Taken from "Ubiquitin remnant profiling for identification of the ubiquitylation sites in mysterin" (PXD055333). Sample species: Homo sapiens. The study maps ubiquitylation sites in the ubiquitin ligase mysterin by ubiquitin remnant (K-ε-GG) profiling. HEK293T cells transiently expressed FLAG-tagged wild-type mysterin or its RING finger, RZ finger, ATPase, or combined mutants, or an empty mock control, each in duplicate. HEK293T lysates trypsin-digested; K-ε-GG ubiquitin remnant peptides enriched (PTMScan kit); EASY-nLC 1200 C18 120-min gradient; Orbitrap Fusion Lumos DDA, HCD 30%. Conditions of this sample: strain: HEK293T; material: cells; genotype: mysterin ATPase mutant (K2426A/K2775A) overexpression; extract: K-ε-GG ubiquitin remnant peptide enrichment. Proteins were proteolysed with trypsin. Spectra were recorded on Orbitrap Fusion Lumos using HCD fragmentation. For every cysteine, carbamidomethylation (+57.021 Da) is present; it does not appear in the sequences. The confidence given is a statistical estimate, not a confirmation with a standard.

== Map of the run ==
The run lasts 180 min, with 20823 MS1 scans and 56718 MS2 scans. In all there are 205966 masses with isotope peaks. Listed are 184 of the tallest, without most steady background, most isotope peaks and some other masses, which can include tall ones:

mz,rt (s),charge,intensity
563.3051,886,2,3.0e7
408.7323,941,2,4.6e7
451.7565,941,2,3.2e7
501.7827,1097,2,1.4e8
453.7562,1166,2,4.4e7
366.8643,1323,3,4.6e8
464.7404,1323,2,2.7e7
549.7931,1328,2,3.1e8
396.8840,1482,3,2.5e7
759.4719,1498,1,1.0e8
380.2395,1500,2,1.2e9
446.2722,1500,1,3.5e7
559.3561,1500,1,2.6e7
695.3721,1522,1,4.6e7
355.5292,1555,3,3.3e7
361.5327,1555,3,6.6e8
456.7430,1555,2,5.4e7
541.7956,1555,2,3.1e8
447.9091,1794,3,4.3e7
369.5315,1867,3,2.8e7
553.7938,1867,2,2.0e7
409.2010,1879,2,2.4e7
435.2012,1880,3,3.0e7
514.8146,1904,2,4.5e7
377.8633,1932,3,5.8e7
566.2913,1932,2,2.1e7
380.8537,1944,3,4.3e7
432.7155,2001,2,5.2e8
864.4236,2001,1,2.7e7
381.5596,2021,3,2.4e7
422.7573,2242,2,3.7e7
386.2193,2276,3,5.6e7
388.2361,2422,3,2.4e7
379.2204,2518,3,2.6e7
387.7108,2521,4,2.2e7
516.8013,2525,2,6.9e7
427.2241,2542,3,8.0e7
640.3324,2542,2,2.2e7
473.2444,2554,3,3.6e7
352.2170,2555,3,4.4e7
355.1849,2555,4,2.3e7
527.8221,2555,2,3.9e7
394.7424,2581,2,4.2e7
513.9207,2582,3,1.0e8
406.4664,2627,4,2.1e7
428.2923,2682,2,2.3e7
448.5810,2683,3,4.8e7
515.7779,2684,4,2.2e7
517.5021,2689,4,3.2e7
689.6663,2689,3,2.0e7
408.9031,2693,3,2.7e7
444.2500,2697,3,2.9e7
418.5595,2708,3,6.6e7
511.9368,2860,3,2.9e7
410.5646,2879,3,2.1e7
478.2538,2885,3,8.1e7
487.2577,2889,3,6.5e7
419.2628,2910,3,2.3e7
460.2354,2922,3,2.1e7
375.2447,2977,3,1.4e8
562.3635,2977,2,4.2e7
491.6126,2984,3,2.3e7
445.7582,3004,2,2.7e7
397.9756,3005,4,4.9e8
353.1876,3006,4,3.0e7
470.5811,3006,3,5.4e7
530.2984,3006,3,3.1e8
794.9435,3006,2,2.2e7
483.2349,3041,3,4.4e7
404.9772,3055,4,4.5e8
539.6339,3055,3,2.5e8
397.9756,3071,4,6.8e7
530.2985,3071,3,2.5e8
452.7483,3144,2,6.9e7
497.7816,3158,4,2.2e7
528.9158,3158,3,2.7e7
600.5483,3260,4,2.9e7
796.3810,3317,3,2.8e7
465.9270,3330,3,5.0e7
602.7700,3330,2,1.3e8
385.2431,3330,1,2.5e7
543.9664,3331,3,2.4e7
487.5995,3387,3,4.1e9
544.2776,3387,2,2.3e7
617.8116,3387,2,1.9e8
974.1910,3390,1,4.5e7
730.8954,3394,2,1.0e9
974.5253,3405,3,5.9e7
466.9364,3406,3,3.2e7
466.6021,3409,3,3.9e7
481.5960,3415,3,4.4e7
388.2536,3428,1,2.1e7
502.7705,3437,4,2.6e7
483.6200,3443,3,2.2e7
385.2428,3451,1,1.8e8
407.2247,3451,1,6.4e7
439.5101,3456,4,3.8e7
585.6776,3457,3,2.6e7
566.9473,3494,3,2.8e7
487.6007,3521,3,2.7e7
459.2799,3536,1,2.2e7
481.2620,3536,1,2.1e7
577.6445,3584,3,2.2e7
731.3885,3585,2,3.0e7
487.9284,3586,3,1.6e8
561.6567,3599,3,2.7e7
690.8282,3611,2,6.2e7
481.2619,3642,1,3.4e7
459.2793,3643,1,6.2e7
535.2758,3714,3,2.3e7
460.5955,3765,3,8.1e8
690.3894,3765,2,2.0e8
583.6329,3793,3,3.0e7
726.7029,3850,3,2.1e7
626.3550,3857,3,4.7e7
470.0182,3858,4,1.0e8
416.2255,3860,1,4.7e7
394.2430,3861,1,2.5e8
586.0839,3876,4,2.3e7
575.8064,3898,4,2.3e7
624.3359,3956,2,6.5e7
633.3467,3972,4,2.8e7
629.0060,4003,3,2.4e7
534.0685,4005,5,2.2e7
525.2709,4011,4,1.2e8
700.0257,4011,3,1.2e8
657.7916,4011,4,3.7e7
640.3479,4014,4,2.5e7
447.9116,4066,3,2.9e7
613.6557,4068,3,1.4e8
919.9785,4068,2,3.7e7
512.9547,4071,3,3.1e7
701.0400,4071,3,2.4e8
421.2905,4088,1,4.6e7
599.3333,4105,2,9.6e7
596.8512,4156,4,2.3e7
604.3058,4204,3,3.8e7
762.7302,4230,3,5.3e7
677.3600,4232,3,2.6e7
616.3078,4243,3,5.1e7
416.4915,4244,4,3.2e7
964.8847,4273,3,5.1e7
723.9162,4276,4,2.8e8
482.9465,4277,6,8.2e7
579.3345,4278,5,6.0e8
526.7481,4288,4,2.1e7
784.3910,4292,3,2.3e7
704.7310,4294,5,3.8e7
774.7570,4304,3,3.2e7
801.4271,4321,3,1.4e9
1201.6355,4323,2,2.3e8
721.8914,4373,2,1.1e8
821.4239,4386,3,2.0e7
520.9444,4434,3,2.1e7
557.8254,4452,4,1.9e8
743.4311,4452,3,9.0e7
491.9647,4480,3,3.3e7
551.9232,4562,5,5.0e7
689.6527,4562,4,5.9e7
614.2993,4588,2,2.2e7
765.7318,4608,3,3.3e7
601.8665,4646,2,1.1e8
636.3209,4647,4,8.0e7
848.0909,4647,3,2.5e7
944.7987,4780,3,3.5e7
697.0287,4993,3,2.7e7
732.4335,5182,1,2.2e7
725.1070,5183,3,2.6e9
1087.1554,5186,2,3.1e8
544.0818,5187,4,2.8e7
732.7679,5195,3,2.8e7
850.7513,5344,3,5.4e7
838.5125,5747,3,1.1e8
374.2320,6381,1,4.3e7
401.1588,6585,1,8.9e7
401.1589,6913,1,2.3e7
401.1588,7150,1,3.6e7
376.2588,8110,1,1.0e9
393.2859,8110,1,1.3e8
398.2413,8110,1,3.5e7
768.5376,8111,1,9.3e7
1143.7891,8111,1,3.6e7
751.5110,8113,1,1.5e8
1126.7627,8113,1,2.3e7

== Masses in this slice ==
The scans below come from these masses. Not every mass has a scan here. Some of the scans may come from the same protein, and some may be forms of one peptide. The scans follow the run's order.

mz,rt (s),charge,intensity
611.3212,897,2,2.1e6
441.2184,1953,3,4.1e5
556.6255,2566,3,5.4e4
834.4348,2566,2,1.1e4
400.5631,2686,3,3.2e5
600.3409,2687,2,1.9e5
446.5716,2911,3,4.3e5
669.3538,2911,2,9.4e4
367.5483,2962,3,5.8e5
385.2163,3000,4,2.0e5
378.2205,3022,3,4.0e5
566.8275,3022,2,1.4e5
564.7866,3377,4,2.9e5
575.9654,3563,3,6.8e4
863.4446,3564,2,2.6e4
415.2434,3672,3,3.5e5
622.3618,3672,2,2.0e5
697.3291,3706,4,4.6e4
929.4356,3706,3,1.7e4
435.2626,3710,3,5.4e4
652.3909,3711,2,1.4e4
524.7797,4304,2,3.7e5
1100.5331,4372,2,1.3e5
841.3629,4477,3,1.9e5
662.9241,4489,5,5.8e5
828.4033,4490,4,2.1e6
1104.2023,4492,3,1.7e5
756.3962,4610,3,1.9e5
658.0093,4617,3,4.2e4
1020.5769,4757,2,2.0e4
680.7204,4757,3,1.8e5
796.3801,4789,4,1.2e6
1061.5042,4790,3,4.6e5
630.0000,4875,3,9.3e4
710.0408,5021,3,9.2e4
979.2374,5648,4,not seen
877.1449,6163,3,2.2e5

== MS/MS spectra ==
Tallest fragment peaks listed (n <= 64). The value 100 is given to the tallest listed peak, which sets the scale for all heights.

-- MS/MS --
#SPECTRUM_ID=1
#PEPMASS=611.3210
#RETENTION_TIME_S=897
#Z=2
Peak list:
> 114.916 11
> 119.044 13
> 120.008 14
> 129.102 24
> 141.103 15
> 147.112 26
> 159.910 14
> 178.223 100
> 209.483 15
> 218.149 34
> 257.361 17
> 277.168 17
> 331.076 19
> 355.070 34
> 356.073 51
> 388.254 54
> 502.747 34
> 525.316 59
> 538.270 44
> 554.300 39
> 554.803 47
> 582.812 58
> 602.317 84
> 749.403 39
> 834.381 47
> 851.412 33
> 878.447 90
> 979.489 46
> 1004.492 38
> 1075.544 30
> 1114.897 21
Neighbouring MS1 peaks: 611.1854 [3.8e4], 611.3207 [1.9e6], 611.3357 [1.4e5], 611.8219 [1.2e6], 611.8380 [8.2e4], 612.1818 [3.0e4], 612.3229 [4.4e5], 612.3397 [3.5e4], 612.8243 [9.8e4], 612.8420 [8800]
Fragment annotation: none made
Candidates: unidentified

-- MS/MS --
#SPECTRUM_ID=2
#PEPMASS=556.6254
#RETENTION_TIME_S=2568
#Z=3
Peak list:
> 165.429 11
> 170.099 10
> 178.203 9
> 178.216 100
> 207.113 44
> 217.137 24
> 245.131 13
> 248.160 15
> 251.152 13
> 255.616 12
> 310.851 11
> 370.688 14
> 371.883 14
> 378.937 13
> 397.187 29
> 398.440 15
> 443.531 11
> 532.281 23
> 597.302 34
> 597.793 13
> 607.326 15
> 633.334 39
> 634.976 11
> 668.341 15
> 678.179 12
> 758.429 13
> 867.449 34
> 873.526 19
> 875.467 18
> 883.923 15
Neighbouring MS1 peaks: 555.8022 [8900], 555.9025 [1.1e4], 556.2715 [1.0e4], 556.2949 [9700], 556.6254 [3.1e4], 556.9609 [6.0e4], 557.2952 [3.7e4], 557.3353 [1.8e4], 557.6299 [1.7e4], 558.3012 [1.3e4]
Fragment annotation: 532.281 [y4], 633.334 [y5], 875.467 [y6], 251.152 [b2], 607.326 [b5]
Candidates:
* LHQDLWK(gg)TQQTR (prob. 0.90)

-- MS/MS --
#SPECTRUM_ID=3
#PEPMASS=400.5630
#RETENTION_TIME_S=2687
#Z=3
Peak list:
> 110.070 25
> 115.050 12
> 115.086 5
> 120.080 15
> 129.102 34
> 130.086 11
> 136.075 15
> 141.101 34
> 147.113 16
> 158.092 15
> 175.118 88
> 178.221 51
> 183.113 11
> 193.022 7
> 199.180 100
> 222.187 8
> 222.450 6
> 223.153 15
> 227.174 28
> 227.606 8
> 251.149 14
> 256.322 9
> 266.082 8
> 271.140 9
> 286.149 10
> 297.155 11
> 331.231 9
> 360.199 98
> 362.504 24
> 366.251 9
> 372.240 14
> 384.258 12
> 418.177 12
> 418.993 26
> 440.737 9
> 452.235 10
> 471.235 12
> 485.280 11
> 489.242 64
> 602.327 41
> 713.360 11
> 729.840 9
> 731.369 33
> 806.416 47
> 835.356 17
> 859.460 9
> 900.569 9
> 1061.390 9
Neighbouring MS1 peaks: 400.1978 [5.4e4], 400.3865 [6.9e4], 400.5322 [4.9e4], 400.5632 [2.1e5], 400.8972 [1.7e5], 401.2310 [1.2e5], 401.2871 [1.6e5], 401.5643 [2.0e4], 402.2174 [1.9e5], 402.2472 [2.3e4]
Fragment annotation: 175.118 [y1], 360.199 [y3], 489.242 [y4], 602.327 [y5], 731.369 [y6], 227.174 [b2], 158.092 [y1-NH3], 286.149 [y2-NH3], 471.235 [y4-H2O], 713.360 [y6-H2O], 440.737 [b7-NH3++], 199.180 [a2]
Candidates:
* LIK(gg)ELEGQR (prob. 0.99)

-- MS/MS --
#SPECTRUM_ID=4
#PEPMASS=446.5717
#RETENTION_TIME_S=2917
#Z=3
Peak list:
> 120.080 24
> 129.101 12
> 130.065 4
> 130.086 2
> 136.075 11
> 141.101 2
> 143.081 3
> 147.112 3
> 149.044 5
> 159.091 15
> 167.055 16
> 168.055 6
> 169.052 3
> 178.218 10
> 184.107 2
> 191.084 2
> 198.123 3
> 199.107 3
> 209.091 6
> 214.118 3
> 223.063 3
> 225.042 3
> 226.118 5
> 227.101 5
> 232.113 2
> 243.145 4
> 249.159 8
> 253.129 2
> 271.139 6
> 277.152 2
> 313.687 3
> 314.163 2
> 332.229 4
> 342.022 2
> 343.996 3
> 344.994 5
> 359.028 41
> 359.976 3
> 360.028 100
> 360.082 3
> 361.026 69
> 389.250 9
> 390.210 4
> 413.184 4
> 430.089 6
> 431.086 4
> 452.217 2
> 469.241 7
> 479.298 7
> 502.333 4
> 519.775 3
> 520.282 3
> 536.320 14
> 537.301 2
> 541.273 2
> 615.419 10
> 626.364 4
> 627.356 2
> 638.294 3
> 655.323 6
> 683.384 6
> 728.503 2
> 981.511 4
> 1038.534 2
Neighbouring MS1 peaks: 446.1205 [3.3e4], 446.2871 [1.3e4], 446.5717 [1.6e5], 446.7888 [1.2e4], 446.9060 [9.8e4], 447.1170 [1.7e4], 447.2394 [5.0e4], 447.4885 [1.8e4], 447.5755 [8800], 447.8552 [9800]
Fragment annotation: 147.112 [y1], 389.250 [y2], 536.320 [y3], 683.384 [y4], 243.145 [b2], 469.241 [b4], 655.323 [b5], 129.101 [y1-H2O], 130.086 [y1-NH3], 226.118 [b2-NH3], 452.217 [b4-NH3], 638.294 [b5-NH3], 120.080 [immonium F], 159.091 [immonium W]
Candidates:
* NKPEWFFK(gg)K (prob. 0.99)

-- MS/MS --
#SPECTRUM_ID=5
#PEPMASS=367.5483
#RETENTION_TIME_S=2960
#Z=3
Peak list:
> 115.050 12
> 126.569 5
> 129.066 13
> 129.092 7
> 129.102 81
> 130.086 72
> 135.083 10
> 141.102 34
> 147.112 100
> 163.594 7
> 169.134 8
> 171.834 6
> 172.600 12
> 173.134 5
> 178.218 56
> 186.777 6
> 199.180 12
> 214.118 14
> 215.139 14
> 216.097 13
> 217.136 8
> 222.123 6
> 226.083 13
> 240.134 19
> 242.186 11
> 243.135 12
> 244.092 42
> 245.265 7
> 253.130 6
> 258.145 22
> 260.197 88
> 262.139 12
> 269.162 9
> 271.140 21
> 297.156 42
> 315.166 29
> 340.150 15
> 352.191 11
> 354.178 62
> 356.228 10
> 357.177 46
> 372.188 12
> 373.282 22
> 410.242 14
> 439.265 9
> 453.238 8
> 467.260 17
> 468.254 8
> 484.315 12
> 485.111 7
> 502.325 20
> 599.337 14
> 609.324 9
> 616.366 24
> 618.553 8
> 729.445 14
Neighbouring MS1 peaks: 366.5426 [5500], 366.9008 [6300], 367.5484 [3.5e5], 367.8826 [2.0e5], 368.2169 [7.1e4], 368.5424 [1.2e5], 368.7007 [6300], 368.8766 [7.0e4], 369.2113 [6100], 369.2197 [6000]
Fragment annotation: none made
Candidates: unidentified

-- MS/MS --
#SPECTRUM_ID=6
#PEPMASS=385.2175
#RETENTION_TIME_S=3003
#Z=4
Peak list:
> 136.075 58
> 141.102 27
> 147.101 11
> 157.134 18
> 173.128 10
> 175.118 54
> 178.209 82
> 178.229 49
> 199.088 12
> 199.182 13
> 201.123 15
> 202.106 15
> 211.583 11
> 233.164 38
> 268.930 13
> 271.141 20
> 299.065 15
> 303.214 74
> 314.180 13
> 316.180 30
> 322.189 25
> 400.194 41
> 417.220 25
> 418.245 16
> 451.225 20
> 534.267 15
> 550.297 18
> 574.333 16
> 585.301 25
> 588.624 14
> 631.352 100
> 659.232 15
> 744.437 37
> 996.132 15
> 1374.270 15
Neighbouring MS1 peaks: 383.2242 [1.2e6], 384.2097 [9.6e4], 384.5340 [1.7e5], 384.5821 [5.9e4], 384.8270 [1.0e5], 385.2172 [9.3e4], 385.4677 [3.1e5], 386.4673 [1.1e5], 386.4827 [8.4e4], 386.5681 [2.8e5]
Fragment annotation: 175.118 [y1], 303.214 [y2], 418.245 [y3], 574.333 [y5], 631.352 [y6], 316.180 [y6++], 744.437 [y7], 534.267 [b3], 136.075 [immonium Y]
Candidates:
* YK(gg)QIFLGGVDKR (prob. 0.99)

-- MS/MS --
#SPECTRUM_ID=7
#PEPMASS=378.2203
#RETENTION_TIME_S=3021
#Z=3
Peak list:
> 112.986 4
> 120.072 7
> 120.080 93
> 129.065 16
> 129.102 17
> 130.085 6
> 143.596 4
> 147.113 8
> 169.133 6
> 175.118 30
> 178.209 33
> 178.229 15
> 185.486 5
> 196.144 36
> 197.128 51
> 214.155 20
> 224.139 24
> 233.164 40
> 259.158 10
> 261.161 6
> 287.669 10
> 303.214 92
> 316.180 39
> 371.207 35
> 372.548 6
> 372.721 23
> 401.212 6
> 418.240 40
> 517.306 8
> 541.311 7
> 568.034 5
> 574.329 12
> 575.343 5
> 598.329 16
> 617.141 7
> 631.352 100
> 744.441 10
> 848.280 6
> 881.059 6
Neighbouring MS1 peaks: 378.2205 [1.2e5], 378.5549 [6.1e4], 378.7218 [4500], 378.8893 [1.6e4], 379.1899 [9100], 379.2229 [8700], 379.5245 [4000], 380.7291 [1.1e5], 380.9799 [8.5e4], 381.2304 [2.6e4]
Relative to scan 6, the neutral mass is about 405.20 Da lighter. Shared peaks include scan 6's y1, y2, y3, y5, y6, y6++ and y7.
Fragment annotation: 175.118 [y1], 303.214 [y2], 418.240 [y3], 517.306 [y4], 259.158 [y4++], 574.329 [y5], 287.669 [y5++], 631.352 [y6], 316.180 [y6++], 744.441 [y7], 372.721 [y7++], 143.596 [y2-NH3++], 401.212 [y3-NH3], 224.139 [b2-H2O], 371.207 [b3-H2O], 541.311 [b5-H2O], 598.329 [b6-H2O], 214.155 [a2], 372.548 [prec-NH3+++], 233.164 [internal-IF-CO], 261.161 [internal-IF], 120.080 [immonium F]
Candidates:
* QIFLGGVDKR (prob. 0.99)

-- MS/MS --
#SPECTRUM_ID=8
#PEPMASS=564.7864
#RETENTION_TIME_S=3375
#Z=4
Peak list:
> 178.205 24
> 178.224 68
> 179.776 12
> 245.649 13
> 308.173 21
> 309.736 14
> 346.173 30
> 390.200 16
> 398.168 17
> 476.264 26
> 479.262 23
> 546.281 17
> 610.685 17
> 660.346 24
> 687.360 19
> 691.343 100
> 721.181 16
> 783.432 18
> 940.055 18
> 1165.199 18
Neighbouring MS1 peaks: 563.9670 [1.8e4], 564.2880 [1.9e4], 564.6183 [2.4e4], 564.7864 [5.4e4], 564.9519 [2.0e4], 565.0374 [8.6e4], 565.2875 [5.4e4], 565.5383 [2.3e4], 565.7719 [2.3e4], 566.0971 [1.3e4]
Fragment annotation: 479.262 [y4], 691.343 [y6], 346.173 [y6++], 308.173 [b3], 476.264 [b5], 687.360 [b7], 660.346 [b12++], 398.168 [internal-PDGQ]
Candidates:
* IGHPAPNFK(gg)ATAVM(ox)PDGQFK (prob. 0.90)

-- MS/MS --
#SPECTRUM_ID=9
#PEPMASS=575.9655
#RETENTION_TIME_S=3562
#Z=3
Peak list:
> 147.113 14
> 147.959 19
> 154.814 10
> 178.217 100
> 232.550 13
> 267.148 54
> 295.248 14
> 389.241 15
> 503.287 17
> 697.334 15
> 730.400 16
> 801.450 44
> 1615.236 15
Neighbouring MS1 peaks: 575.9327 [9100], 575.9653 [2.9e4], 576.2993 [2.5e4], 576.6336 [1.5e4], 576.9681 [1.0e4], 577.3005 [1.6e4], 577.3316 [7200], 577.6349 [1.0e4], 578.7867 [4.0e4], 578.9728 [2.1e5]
Fragment annotation: 147.113 [y1], 389.241 [y3], 503.287 [y4], 801.450 [y7], 267.148 [a2]
Candidates:
* FFETSAK(gg)ANINIEK (prob. 0.90)

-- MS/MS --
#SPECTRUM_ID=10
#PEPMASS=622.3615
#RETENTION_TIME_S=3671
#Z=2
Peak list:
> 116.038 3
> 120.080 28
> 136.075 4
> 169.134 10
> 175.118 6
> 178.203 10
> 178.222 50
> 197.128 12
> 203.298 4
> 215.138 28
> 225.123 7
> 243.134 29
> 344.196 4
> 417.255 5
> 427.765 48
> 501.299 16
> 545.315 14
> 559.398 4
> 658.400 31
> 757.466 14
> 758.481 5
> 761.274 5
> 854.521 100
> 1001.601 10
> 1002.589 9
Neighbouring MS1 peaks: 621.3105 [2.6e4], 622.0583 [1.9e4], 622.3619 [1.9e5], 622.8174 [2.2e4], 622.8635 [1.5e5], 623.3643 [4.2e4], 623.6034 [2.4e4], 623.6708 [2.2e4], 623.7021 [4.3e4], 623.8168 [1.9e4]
Fragment annotation: 175.118 [y1], 417.255 [y2], 545.315 [y3], 658.400 [y4], 757.466 [y5], 854.521 [y6], 427.765 [y6++], 1001.601 [y7], 501.299 [y7++], 243.134 [b2], 225.123 [b2-H2O], 215.138 [a2], 169.134 [internal-PV-CO], 197.128 [internal-PV], 344.196 [internal-FPV], 120.080 [immonium F]
Candidates:
* ELFPVLQK(gg)R (prob. 0.99)

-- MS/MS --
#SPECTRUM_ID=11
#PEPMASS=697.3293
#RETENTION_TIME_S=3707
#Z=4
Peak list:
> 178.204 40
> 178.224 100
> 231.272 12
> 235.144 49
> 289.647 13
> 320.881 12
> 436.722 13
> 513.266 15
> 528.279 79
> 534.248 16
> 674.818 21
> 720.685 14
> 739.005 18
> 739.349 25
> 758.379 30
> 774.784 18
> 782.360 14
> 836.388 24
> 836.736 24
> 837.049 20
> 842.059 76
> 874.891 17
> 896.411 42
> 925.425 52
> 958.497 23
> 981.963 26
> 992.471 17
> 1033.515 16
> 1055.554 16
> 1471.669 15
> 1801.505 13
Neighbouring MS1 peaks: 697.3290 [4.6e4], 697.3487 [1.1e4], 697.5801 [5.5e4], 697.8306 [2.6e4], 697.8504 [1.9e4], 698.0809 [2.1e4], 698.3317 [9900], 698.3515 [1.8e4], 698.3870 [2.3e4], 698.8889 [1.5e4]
Fragment annotation: 1033.515 [y11], 674.818 [y13++], 782.360 [y15++], 874.891 [y17++], 925.425 [y18++], 981.963 [y19++], 842.059 [y23+++], 896.411 [y24+++], 235.144 [a2]
Candidates:
* VYYFNHITNASQWERPSGNSSSGGK (prob. 0.90)

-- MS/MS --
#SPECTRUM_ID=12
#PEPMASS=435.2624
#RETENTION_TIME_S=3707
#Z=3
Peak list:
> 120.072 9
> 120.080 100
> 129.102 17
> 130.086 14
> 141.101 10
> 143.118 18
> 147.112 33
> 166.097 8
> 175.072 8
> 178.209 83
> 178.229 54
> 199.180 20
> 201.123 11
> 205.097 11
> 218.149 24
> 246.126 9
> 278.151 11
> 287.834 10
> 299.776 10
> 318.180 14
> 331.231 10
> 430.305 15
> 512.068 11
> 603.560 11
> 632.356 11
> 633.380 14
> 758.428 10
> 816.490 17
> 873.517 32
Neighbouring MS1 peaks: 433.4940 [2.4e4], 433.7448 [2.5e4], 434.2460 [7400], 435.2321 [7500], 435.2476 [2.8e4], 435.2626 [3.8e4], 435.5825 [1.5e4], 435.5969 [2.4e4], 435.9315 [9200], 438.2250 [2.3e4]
Fragment annotation: 147.112 [y1], 218.149 [y2], 331.231 [y3], 430.305 [y4], 816.490 [y7], 873.517 [y8], 205.097 [b2], 318.180 [b3], 129.102 [y1-H2O], 130.086 [y1-NH3], 201.123 [y2-NH3], 120.080 [immonium F]
Candidates:
* FGLLGGSK(gg)VLAK (prob. 0.99)

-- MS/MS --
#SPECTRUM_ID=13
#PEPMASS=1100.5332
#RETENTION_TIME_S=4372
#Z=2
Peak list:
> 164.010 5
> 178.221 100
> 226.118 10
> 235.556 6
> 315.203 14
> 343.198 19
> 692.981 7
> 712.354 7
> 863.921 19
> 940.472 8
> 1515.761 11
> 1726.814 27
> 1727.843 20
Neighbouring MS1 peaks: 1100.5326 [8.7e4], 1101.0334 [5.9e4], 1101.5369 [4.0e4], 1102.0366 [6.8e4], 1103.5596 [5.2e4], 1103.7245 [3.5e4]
Fragment annotation: 712.354 [y6], 940.472 [y8], 1726.814 [y14], 863.921 [y14++], 343.198 [b4], 226.118 [b3-H2O], 315.203 [a4]
Candidates:
* ATAVMPDGQFK(gg)DISLSDYK (prob. 0.60)

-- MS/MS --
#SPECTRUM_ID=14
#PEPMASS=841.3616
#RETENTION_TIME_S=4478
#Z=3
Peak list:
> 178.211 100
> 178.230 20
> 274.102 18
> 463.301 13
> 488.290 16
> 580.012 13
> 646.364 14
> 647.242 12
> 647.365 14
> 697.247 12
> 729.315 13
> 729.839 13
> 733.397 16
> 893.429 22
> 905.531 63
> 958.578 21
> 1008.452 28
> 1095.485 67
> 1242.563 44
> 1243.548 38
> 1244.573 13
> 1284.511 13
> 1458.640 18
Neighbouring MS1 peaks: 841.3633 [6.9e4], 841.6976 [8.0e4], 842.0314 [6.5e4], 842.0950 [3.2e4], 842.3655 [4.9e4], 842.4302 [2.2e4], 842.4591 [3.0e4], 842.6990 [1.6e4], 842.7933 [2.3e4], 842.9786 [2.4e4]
Fragment annotation: 488.290 [y3], 646.364 [y5], 733.397 [y6], 893.429 [y7], 1008.452 [y8], 1095.485 [y9], 1242.563 [y10], 729.315 [y12++], 274.102 [b3], 647.242 [b6-H2O]
Candidates:
* SGEEDFESLASQFSDCSSAK(gg)AR (prob. 0.90)

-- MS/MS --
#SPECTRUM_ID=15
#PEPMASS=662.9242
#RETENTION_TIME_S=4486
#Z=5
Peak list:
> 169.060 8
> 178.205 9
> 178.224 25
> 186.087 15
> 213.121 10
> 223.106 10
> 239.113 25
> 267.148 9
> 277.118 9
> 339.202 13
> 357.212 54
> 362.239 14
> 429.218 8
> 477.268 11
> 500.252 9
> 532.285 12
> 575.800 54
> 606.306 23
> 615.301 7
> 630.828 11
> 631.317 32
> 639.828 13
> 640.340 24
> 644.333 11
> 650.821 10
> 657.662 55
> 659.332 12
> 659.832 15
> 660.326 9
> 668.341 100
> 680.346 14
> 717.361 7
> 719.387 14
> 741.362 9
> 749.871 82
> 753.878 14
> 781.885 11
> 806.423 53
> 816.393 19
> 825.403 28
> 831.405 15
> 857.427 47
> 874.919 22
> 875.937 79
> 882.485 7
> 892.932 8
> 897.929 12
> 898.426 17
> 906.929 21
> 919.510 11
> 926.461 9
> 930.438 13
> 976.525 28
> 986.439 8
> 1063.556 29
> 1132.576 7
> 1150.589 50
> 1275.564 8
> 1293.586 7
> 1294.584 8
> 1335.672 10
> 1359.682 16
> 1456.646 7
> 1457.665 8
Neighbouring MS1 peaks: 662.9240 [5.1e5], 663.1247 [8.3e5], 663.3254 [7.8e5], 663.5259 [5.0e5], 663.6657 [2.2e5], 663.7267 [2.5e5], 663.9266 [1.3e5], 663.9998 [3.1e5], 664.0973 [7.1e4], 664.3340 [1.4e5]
Fragment annotation: 362.239 [y3], 477.268 [y4], 606.306 [y5], 719.387 [y6], 806.423 [y7], 919.510 [y8], 976.525 [y9], 1063.556 [y10], 532.285 [y10++], 1150.589 [y11], 575.800 [y11++], 639.828 [y12++], 1335.672 [y13], 668.341 [y13++], 749.871 [y14++], 500.252 [y14+++], 831.405 [y15++], 874.919 [y16++], 357.212 [b3], 640.340 [b5], 882.485 [b6], 717.361 [b10++], 781.885 [b11++], 825.403 [b12++], 906.929 [b13++], 1132.576 [y11-H2O], 630.828 [y12-H2O++], 631.317 [y12-NH3++], 659.832 [y13-NH3++], 741.362 [y14-NH3++], 930.438 [y17-H2O++], 339.202 [b3-H2O], 816.393 [b12-H2O++], 897.929 [b13-H2O++], 898.426 [b13-NH3++], 186.087 [internal-GQ], 277.118 [internal-FE]
Candidates:
* KVEPWK(gg)EQFFESYYGQSSGLSLEDSKK (prob. 0.99)

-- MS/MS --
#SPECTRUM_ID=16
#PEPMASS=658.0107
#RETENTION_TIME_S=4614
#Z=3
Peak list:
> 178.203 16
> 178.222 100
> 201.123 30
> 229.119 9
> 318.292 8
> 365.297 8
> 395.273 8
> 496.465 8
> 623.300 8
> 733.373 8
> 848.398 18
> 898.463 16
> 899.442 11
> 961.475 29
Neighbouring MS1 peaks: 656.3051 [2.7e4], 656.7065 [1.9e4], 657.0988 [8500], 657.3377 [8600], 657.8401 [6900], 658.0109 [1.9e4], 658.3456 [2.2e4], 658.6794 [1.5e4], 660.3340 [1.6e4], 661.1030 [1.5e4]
Fragment annotation: 733.373 [y6], 848.398 [y7], 961.475 [y8], 229.119 [b2], 898.463 [b7], 201.123 [a2]
Candidates:
* DLK(gg)AENLLLDNNMNIK (prob. 0.90)

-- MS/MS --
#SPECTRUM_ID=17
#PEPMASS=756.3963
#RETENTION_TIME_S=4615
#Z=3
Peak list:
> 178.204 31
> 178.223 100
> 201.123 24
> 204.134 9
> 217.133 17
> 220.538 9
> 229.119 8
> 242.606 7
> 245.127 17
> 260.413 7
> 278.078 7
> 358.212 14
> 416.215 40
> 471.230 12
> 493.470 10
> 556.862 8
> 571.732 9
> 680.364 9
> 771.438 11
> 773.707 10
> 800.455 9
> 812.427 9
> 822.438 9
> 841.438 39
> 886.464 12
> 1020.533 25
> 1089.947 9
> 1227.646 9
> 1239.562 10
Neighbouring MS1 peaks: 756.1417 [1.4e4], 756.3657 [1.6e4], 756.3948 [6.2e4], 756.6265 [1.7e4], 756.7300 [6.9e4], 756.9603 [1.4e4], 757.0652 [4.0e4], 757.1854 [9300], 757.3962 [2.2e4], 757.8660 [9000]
Fragment annotation: none made
Candidates: no peptide assigned

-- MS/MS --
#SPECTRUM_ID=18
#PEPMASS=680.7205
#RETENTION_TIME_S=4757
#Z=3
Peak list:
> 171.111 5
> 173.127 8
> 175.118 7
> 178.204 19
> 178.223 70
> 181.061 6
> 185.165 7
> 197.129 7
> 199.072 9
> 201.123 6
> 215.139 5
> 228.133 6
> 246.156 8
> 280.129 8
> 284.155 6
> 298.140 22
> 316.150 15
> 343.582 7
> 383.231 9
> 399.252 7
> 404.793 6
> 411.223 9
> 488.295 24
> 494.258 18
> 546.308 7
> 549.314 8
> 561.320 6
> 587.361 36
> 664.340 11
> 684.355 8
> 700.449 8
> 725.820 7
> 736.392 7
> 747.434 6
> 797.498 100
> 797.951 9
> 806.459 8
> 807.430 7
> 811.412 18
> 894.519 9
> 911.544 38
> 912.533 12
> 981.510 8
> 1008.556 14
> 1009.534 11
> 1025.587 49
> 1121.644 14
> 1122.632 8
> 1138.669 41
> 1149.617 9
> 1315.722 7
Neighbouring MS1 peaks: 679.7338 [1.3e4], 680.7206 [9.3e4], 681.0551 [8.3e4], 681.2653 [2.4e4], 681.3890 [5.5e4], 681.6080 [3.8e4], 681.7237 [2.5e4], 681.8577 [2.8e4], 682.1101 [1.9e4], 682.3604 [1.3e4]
Fragment annotation: 175.118 [y1], 246.156 [y2], 488.295 [y3], 587.361 [y4], 700.449 [y5], 797.498 [y6], 399.252 [y6++], 911.544 [y7], 1025.587 [y8], 1138.669 [y9], 806.459 [y14++], 912.533 [y16++], 316.150 [b3], 894.519 [y7-NH3], 1008.556 [y8-NH3], 1121.644 [y9-NH3], 561.320 [y9-NH3++], 747.434 [y13-NH3++], 797.951 [y14-NH3++], 199.072 [b2-H2O], 298.140 [b3-H2O], 411.223 [b4-H2O], 684.355 [b7-H2O], 173.127 [internal-SI-CO], 197.129 [internal-LT-H2O], 201.123 [internal-SI], 215.139 [internal-LT], 228.133 [internal-LN]
Candidates:
* ESVLTATSILNNPIVK(gg)AR (prob. 0.99)

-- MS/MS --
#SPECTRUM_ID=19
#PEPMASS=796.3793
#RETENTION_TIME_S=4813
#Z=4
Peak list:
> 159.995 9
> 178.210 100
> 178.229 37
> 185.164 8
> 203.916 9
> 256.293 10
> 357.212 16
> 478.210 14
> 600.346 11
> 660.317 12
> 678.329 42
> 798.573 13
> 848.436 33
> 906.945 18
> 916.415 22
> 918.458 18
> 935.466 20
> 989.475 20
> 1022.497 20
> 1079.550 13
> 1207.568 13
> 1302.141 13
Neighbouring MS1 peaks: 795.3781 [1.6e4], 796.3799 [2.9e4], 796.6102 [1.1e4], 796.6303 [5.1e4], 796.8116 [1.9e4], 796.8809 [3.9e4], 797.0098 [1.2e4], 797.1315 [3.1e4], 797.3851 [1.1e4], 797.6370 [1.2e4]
Relative to scan 15, the neutral mass is about 128.10 Da lighter. Shared peaks include that scan's b3. Shifted by that mass: scan 15's y5 to 478.210 (y4 here), y7 to 678.329 (y6 here), y9 to 848.436 (y8 here), y10 to 935.466 (y9 here), y11 to 1022.497 (y10 here).
Fragment annotation: 478.210 [y4], 678.329 [y6], 848.436 [y8], 935.466 [y9], 1022.497 [y10], 1207.568 [y12], 357.212 [b3], 660.317 [y6-H2O]
Candidates:
* KVEPWK(gg)EQFFESYYGQSSGLSLEDSK (prob. 0.90)

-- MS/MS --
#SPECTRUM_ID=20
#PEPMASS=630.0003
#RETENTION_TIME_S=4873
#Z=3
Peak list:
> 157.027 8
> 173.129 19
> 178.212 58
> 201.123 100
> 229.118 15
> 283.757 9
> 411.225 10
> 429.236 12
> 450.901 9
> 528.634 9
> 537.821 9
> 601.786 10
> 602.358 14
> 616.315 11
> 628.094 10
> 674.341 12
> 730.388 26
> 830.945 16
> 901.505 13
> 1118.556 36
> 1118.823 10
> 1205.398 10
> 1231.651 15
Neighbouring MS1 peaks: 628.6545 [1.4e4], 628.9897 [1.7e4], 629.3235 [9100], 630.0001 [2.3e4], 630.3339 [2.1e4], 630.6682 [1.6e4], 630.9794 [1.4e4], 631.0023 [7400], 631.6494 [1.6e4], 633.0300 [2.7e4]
Fragment annotation: 602.358 [y6], 901.505 [y8], 1118.556 [y10], 1231.651 [y11], 616.315 [y11++], 730.388 [y13++], 229.118 [b2], 429.236 [b4], 411.225 [b4-H2O], 201.123 [a2]
Candidates:
* DITVLDLGCGK(gg)GGDLLK (prob. 0.90)

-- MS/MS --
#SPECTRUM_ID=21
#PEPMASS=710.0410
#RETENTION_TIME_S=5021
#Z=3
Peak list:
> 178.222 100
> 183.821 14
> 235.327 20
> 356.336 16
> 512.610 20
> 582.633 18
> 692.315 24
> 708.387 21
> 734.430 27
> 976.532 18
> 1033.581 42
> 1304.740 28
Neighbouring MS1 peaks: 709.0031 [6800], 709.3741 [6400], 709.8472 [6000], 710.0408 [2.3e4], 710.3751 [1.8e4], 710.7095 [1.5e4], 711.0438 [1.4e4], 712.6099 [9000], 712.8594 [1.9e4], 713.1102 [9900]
Fragment annotation: 734.430 [y7], 1033.581 [y9], 1304.740 [y12], 708.387 [y13-H2O++]
Candidates:
* VGFYDIEGTLGK(gg)GNFAVVK (prob. 0.60)

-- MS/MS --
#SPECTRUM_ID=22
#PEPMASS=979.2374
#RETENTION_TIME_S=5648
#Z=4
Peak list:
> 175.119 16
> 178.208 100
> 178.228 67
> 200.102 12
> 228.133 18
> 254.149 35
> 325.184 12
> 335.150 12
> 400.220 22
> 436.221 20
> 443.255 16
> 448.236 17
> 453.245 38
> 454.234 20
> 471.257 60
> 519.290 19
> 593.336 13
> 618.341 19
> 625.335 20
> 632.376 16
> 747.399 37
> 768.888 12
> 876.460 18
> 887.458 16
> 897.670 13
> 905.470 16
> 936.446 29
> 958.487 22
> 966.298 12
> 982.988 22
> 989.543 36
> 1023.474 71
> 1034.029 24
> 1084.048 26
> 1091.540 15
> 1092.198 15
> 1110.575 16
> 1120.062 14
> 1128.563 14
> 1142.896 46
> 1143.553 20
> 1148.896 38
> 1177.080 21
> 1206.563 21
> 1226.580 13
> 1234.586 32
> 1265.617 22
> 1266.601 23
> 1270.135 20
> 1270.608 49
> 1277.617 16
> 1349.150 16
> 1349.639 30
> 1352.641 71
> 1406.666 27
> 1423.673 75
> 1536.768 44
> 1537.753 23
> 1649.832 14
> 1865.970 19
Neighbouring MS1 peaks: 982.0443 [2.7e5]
Fragment annotation: 175.119 [y1], 335.150 [y2], 448.236 [y3], 618.341 [y5], 936.446 [y8], 1023.474 [y9], 1265.617 [y10], 1352.641 [y11], 1423.673 [y12], 1536.768 [y13], 768.888 [y13++], 1084.048 [y19++], 1177.080 [y21++], 1234.586 [y22++], 1349.150 [y25++], 1406.666 [y26++], 400.220 [b4], 471.257 [b5], 625.335 [b7], 876.460 [b10], 989.543 [b11], 254.149 [b3-H2O], 453.245 [b5-H2O], 454.234 [b5-NH3], 200.102 [internal-QA], 228.133 [internal-VQ], 519.290 [internal-PGPPGL]
Candidates:
* ATVQAPGPPGLLDGTADDATTVDTLLASK(gg)SSCAGLLCR (prob. 0.99)

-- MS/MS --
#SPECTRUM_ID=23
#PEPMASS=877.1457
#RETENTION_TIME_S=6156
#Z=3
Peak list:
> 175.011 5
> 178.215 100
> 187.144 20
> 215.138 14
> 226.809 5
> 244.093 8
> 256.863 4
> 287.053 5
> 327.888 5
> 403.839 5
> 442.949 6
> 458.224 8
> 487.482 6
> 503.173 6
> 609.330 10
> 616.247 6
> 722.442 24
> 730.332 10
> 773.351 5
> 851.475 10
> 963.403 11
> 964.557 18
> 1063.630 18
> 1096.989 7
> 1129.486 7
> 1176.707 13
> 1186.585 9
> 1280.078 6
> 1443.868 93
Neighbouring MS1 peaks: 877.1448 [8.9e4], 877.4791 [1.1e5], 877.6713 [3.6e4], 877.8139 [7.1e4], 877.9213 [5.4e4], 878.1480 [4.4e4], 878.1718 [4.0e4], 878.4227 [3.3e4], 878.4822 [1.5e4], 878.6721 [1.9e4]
Fragment annotation: 609.330 [y5], 851.475 [y6], 964.557 [y7], 1063.630 [y8], 1176.707 [y9], 1443.868 [y12], 722.442 [y12++], 215.138 [b2], 458.224 [b4], 187.144 [a2], 244.093 [internal-DQ]
Candidates:
* TLDQISDADNIPGLLVLK(gg)SLAYR (prob. 0.90)

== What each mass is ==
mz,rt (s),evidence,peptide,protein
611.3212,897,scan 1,unlabelled,-
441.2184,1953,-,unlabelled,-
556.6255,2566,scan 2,LHQDLWK(gg)TQQTR,CEP250
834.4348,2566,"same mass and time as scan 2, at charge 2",LHQDLWK(gg)TQQTR,CEP250
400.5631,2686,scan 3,LIK(gg)ELEGQR,CEP250
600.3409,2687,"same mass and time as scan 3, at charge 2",LIK(gg)ELEGQR,CEP250
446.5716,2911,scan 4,NKPEWFFK(gg)K,GSTO1
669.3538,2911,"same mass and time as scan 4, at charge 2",NKPEWFFK(gg)K,GSTO1
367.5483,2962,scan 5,unlabelled,-
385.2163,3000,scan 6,YK(gg)QIFLGGVDKR,SLC25A5
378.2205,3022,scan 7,QIFLGGVDKR,SLC25A5
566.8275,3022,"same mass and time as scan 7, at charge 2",QIFLGGVDKR,SLC25A5
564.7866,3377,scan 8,IGHPAPNFK(gg)ATAVM(ox)PDGQFK,PRDX1
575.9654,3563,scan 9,FFETSAK(gg)ANINIEK,RAB10
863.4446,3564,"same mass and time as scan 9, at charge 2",FFETSAK(gg)ANINIEK,RAB10
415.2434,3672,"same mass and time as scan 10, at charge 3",ELFPVLQK(gg)R,BRAT1
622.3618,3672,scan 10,ELFPVLQK(gg)R,BRAT1
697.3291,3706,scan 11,VYYFNHITNASQWERPSGNSSSGGK,PIN1
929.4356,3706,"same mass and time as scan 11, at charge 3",VYYFNHITNASQWERPSGNSSSGGK,PIN1
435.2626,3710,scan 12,FGLLGGSK(gg)VLAK,AGPAT4
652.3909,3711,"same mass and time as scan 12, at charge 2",FGLLGGSK(gg)VLAK,AGPAT4
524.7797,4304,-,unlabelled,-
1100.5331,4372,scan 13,ATAVMPDGQFK(gg)DISLSDYK (uncertain),"PRDX1, if the peptide is right"
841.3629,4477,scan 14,SGEEDFESLASQFSDCSSAK(gg)AR,PIN1
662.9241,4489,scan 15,KVEPWK(gg)EQFFESYYGQSSGLSLEDSKK,ASXL2
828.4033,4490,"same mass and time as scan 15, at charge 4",KVEPWK(gg)EQFFESYYGQSSGLSLEDSKK,ASXL2
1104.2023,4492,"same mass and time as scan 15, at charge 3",KVEPWK(gg)EQFFESYYGQSSGLSLEDSKK,ASXL2
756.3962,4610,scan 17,unlabelled,-
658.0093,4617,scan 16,DLK(gg)AENLLLDNNMNIK,SIK2
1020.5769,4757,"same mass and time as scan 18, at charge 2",ESVLTATSILNNPIVK(gg)AR,ZNF326
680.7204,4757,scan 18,ESVLTATSILNNPIVK(gg)AR,ZNF326
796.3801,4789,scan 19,KVEPWK(gg)EQFFESYYGQSSGLSLEDSK,ASXL2
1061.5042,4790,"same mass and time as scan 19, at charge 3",KVEPWK(gg)EQFFESYYGQSSGLSLEDSK,ASXL2
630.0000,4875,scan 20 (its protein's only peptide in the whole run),DITVLDLGCGK(gg)GGDLLK,RNMT (rests on one peptide)
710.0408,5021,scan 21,VGFYDIEGTLGK(gg)GNFAVVK (uncertain),"SIK2, if the peptide is right"
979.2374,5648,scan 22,ATVQAPGPPGLLDGTADDATTVDTLLASK(gg)SSCAGLLCR,BRAT1
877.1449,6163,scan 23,TLDQISDADNIPGLLVLK(gg)SLAYR,SKIC3

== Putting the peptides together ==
- Scans 2 and 3: 2 peptides of Centrosome-associated protein CEP250 (CEP250, Q9BV73). These scans cover residues 1248-1259 and 1575-1583 of its 2442 residues.
- Scans 6 and 7: 2 peptides of ADP/ATP translocase 2 (SLC25A5, P05141). These scans cover residues 95-106 of its 298 residues.
- Scans 10 and 22: 2 peptides of Integrator complex assembly factor BRAT1 (BRAT1, Q6PJG6). These scans cover residues 330-367 and 500-508 of its 821 residues.
- Scans 11 and 14: 2 peptides of Peptidyl-prolyl cis-trans isomerase NIMA-interacting 1 (PIN1, Q13526). These scans cover residues 22-46 and 98-119 of its 163 residues.
- Scans 15 and 19: 2 peptides of Putative Polycomb group protein ASXL2 (ASXL2, Q76L83). These scans cover residues 365-391 of its 1435 residues.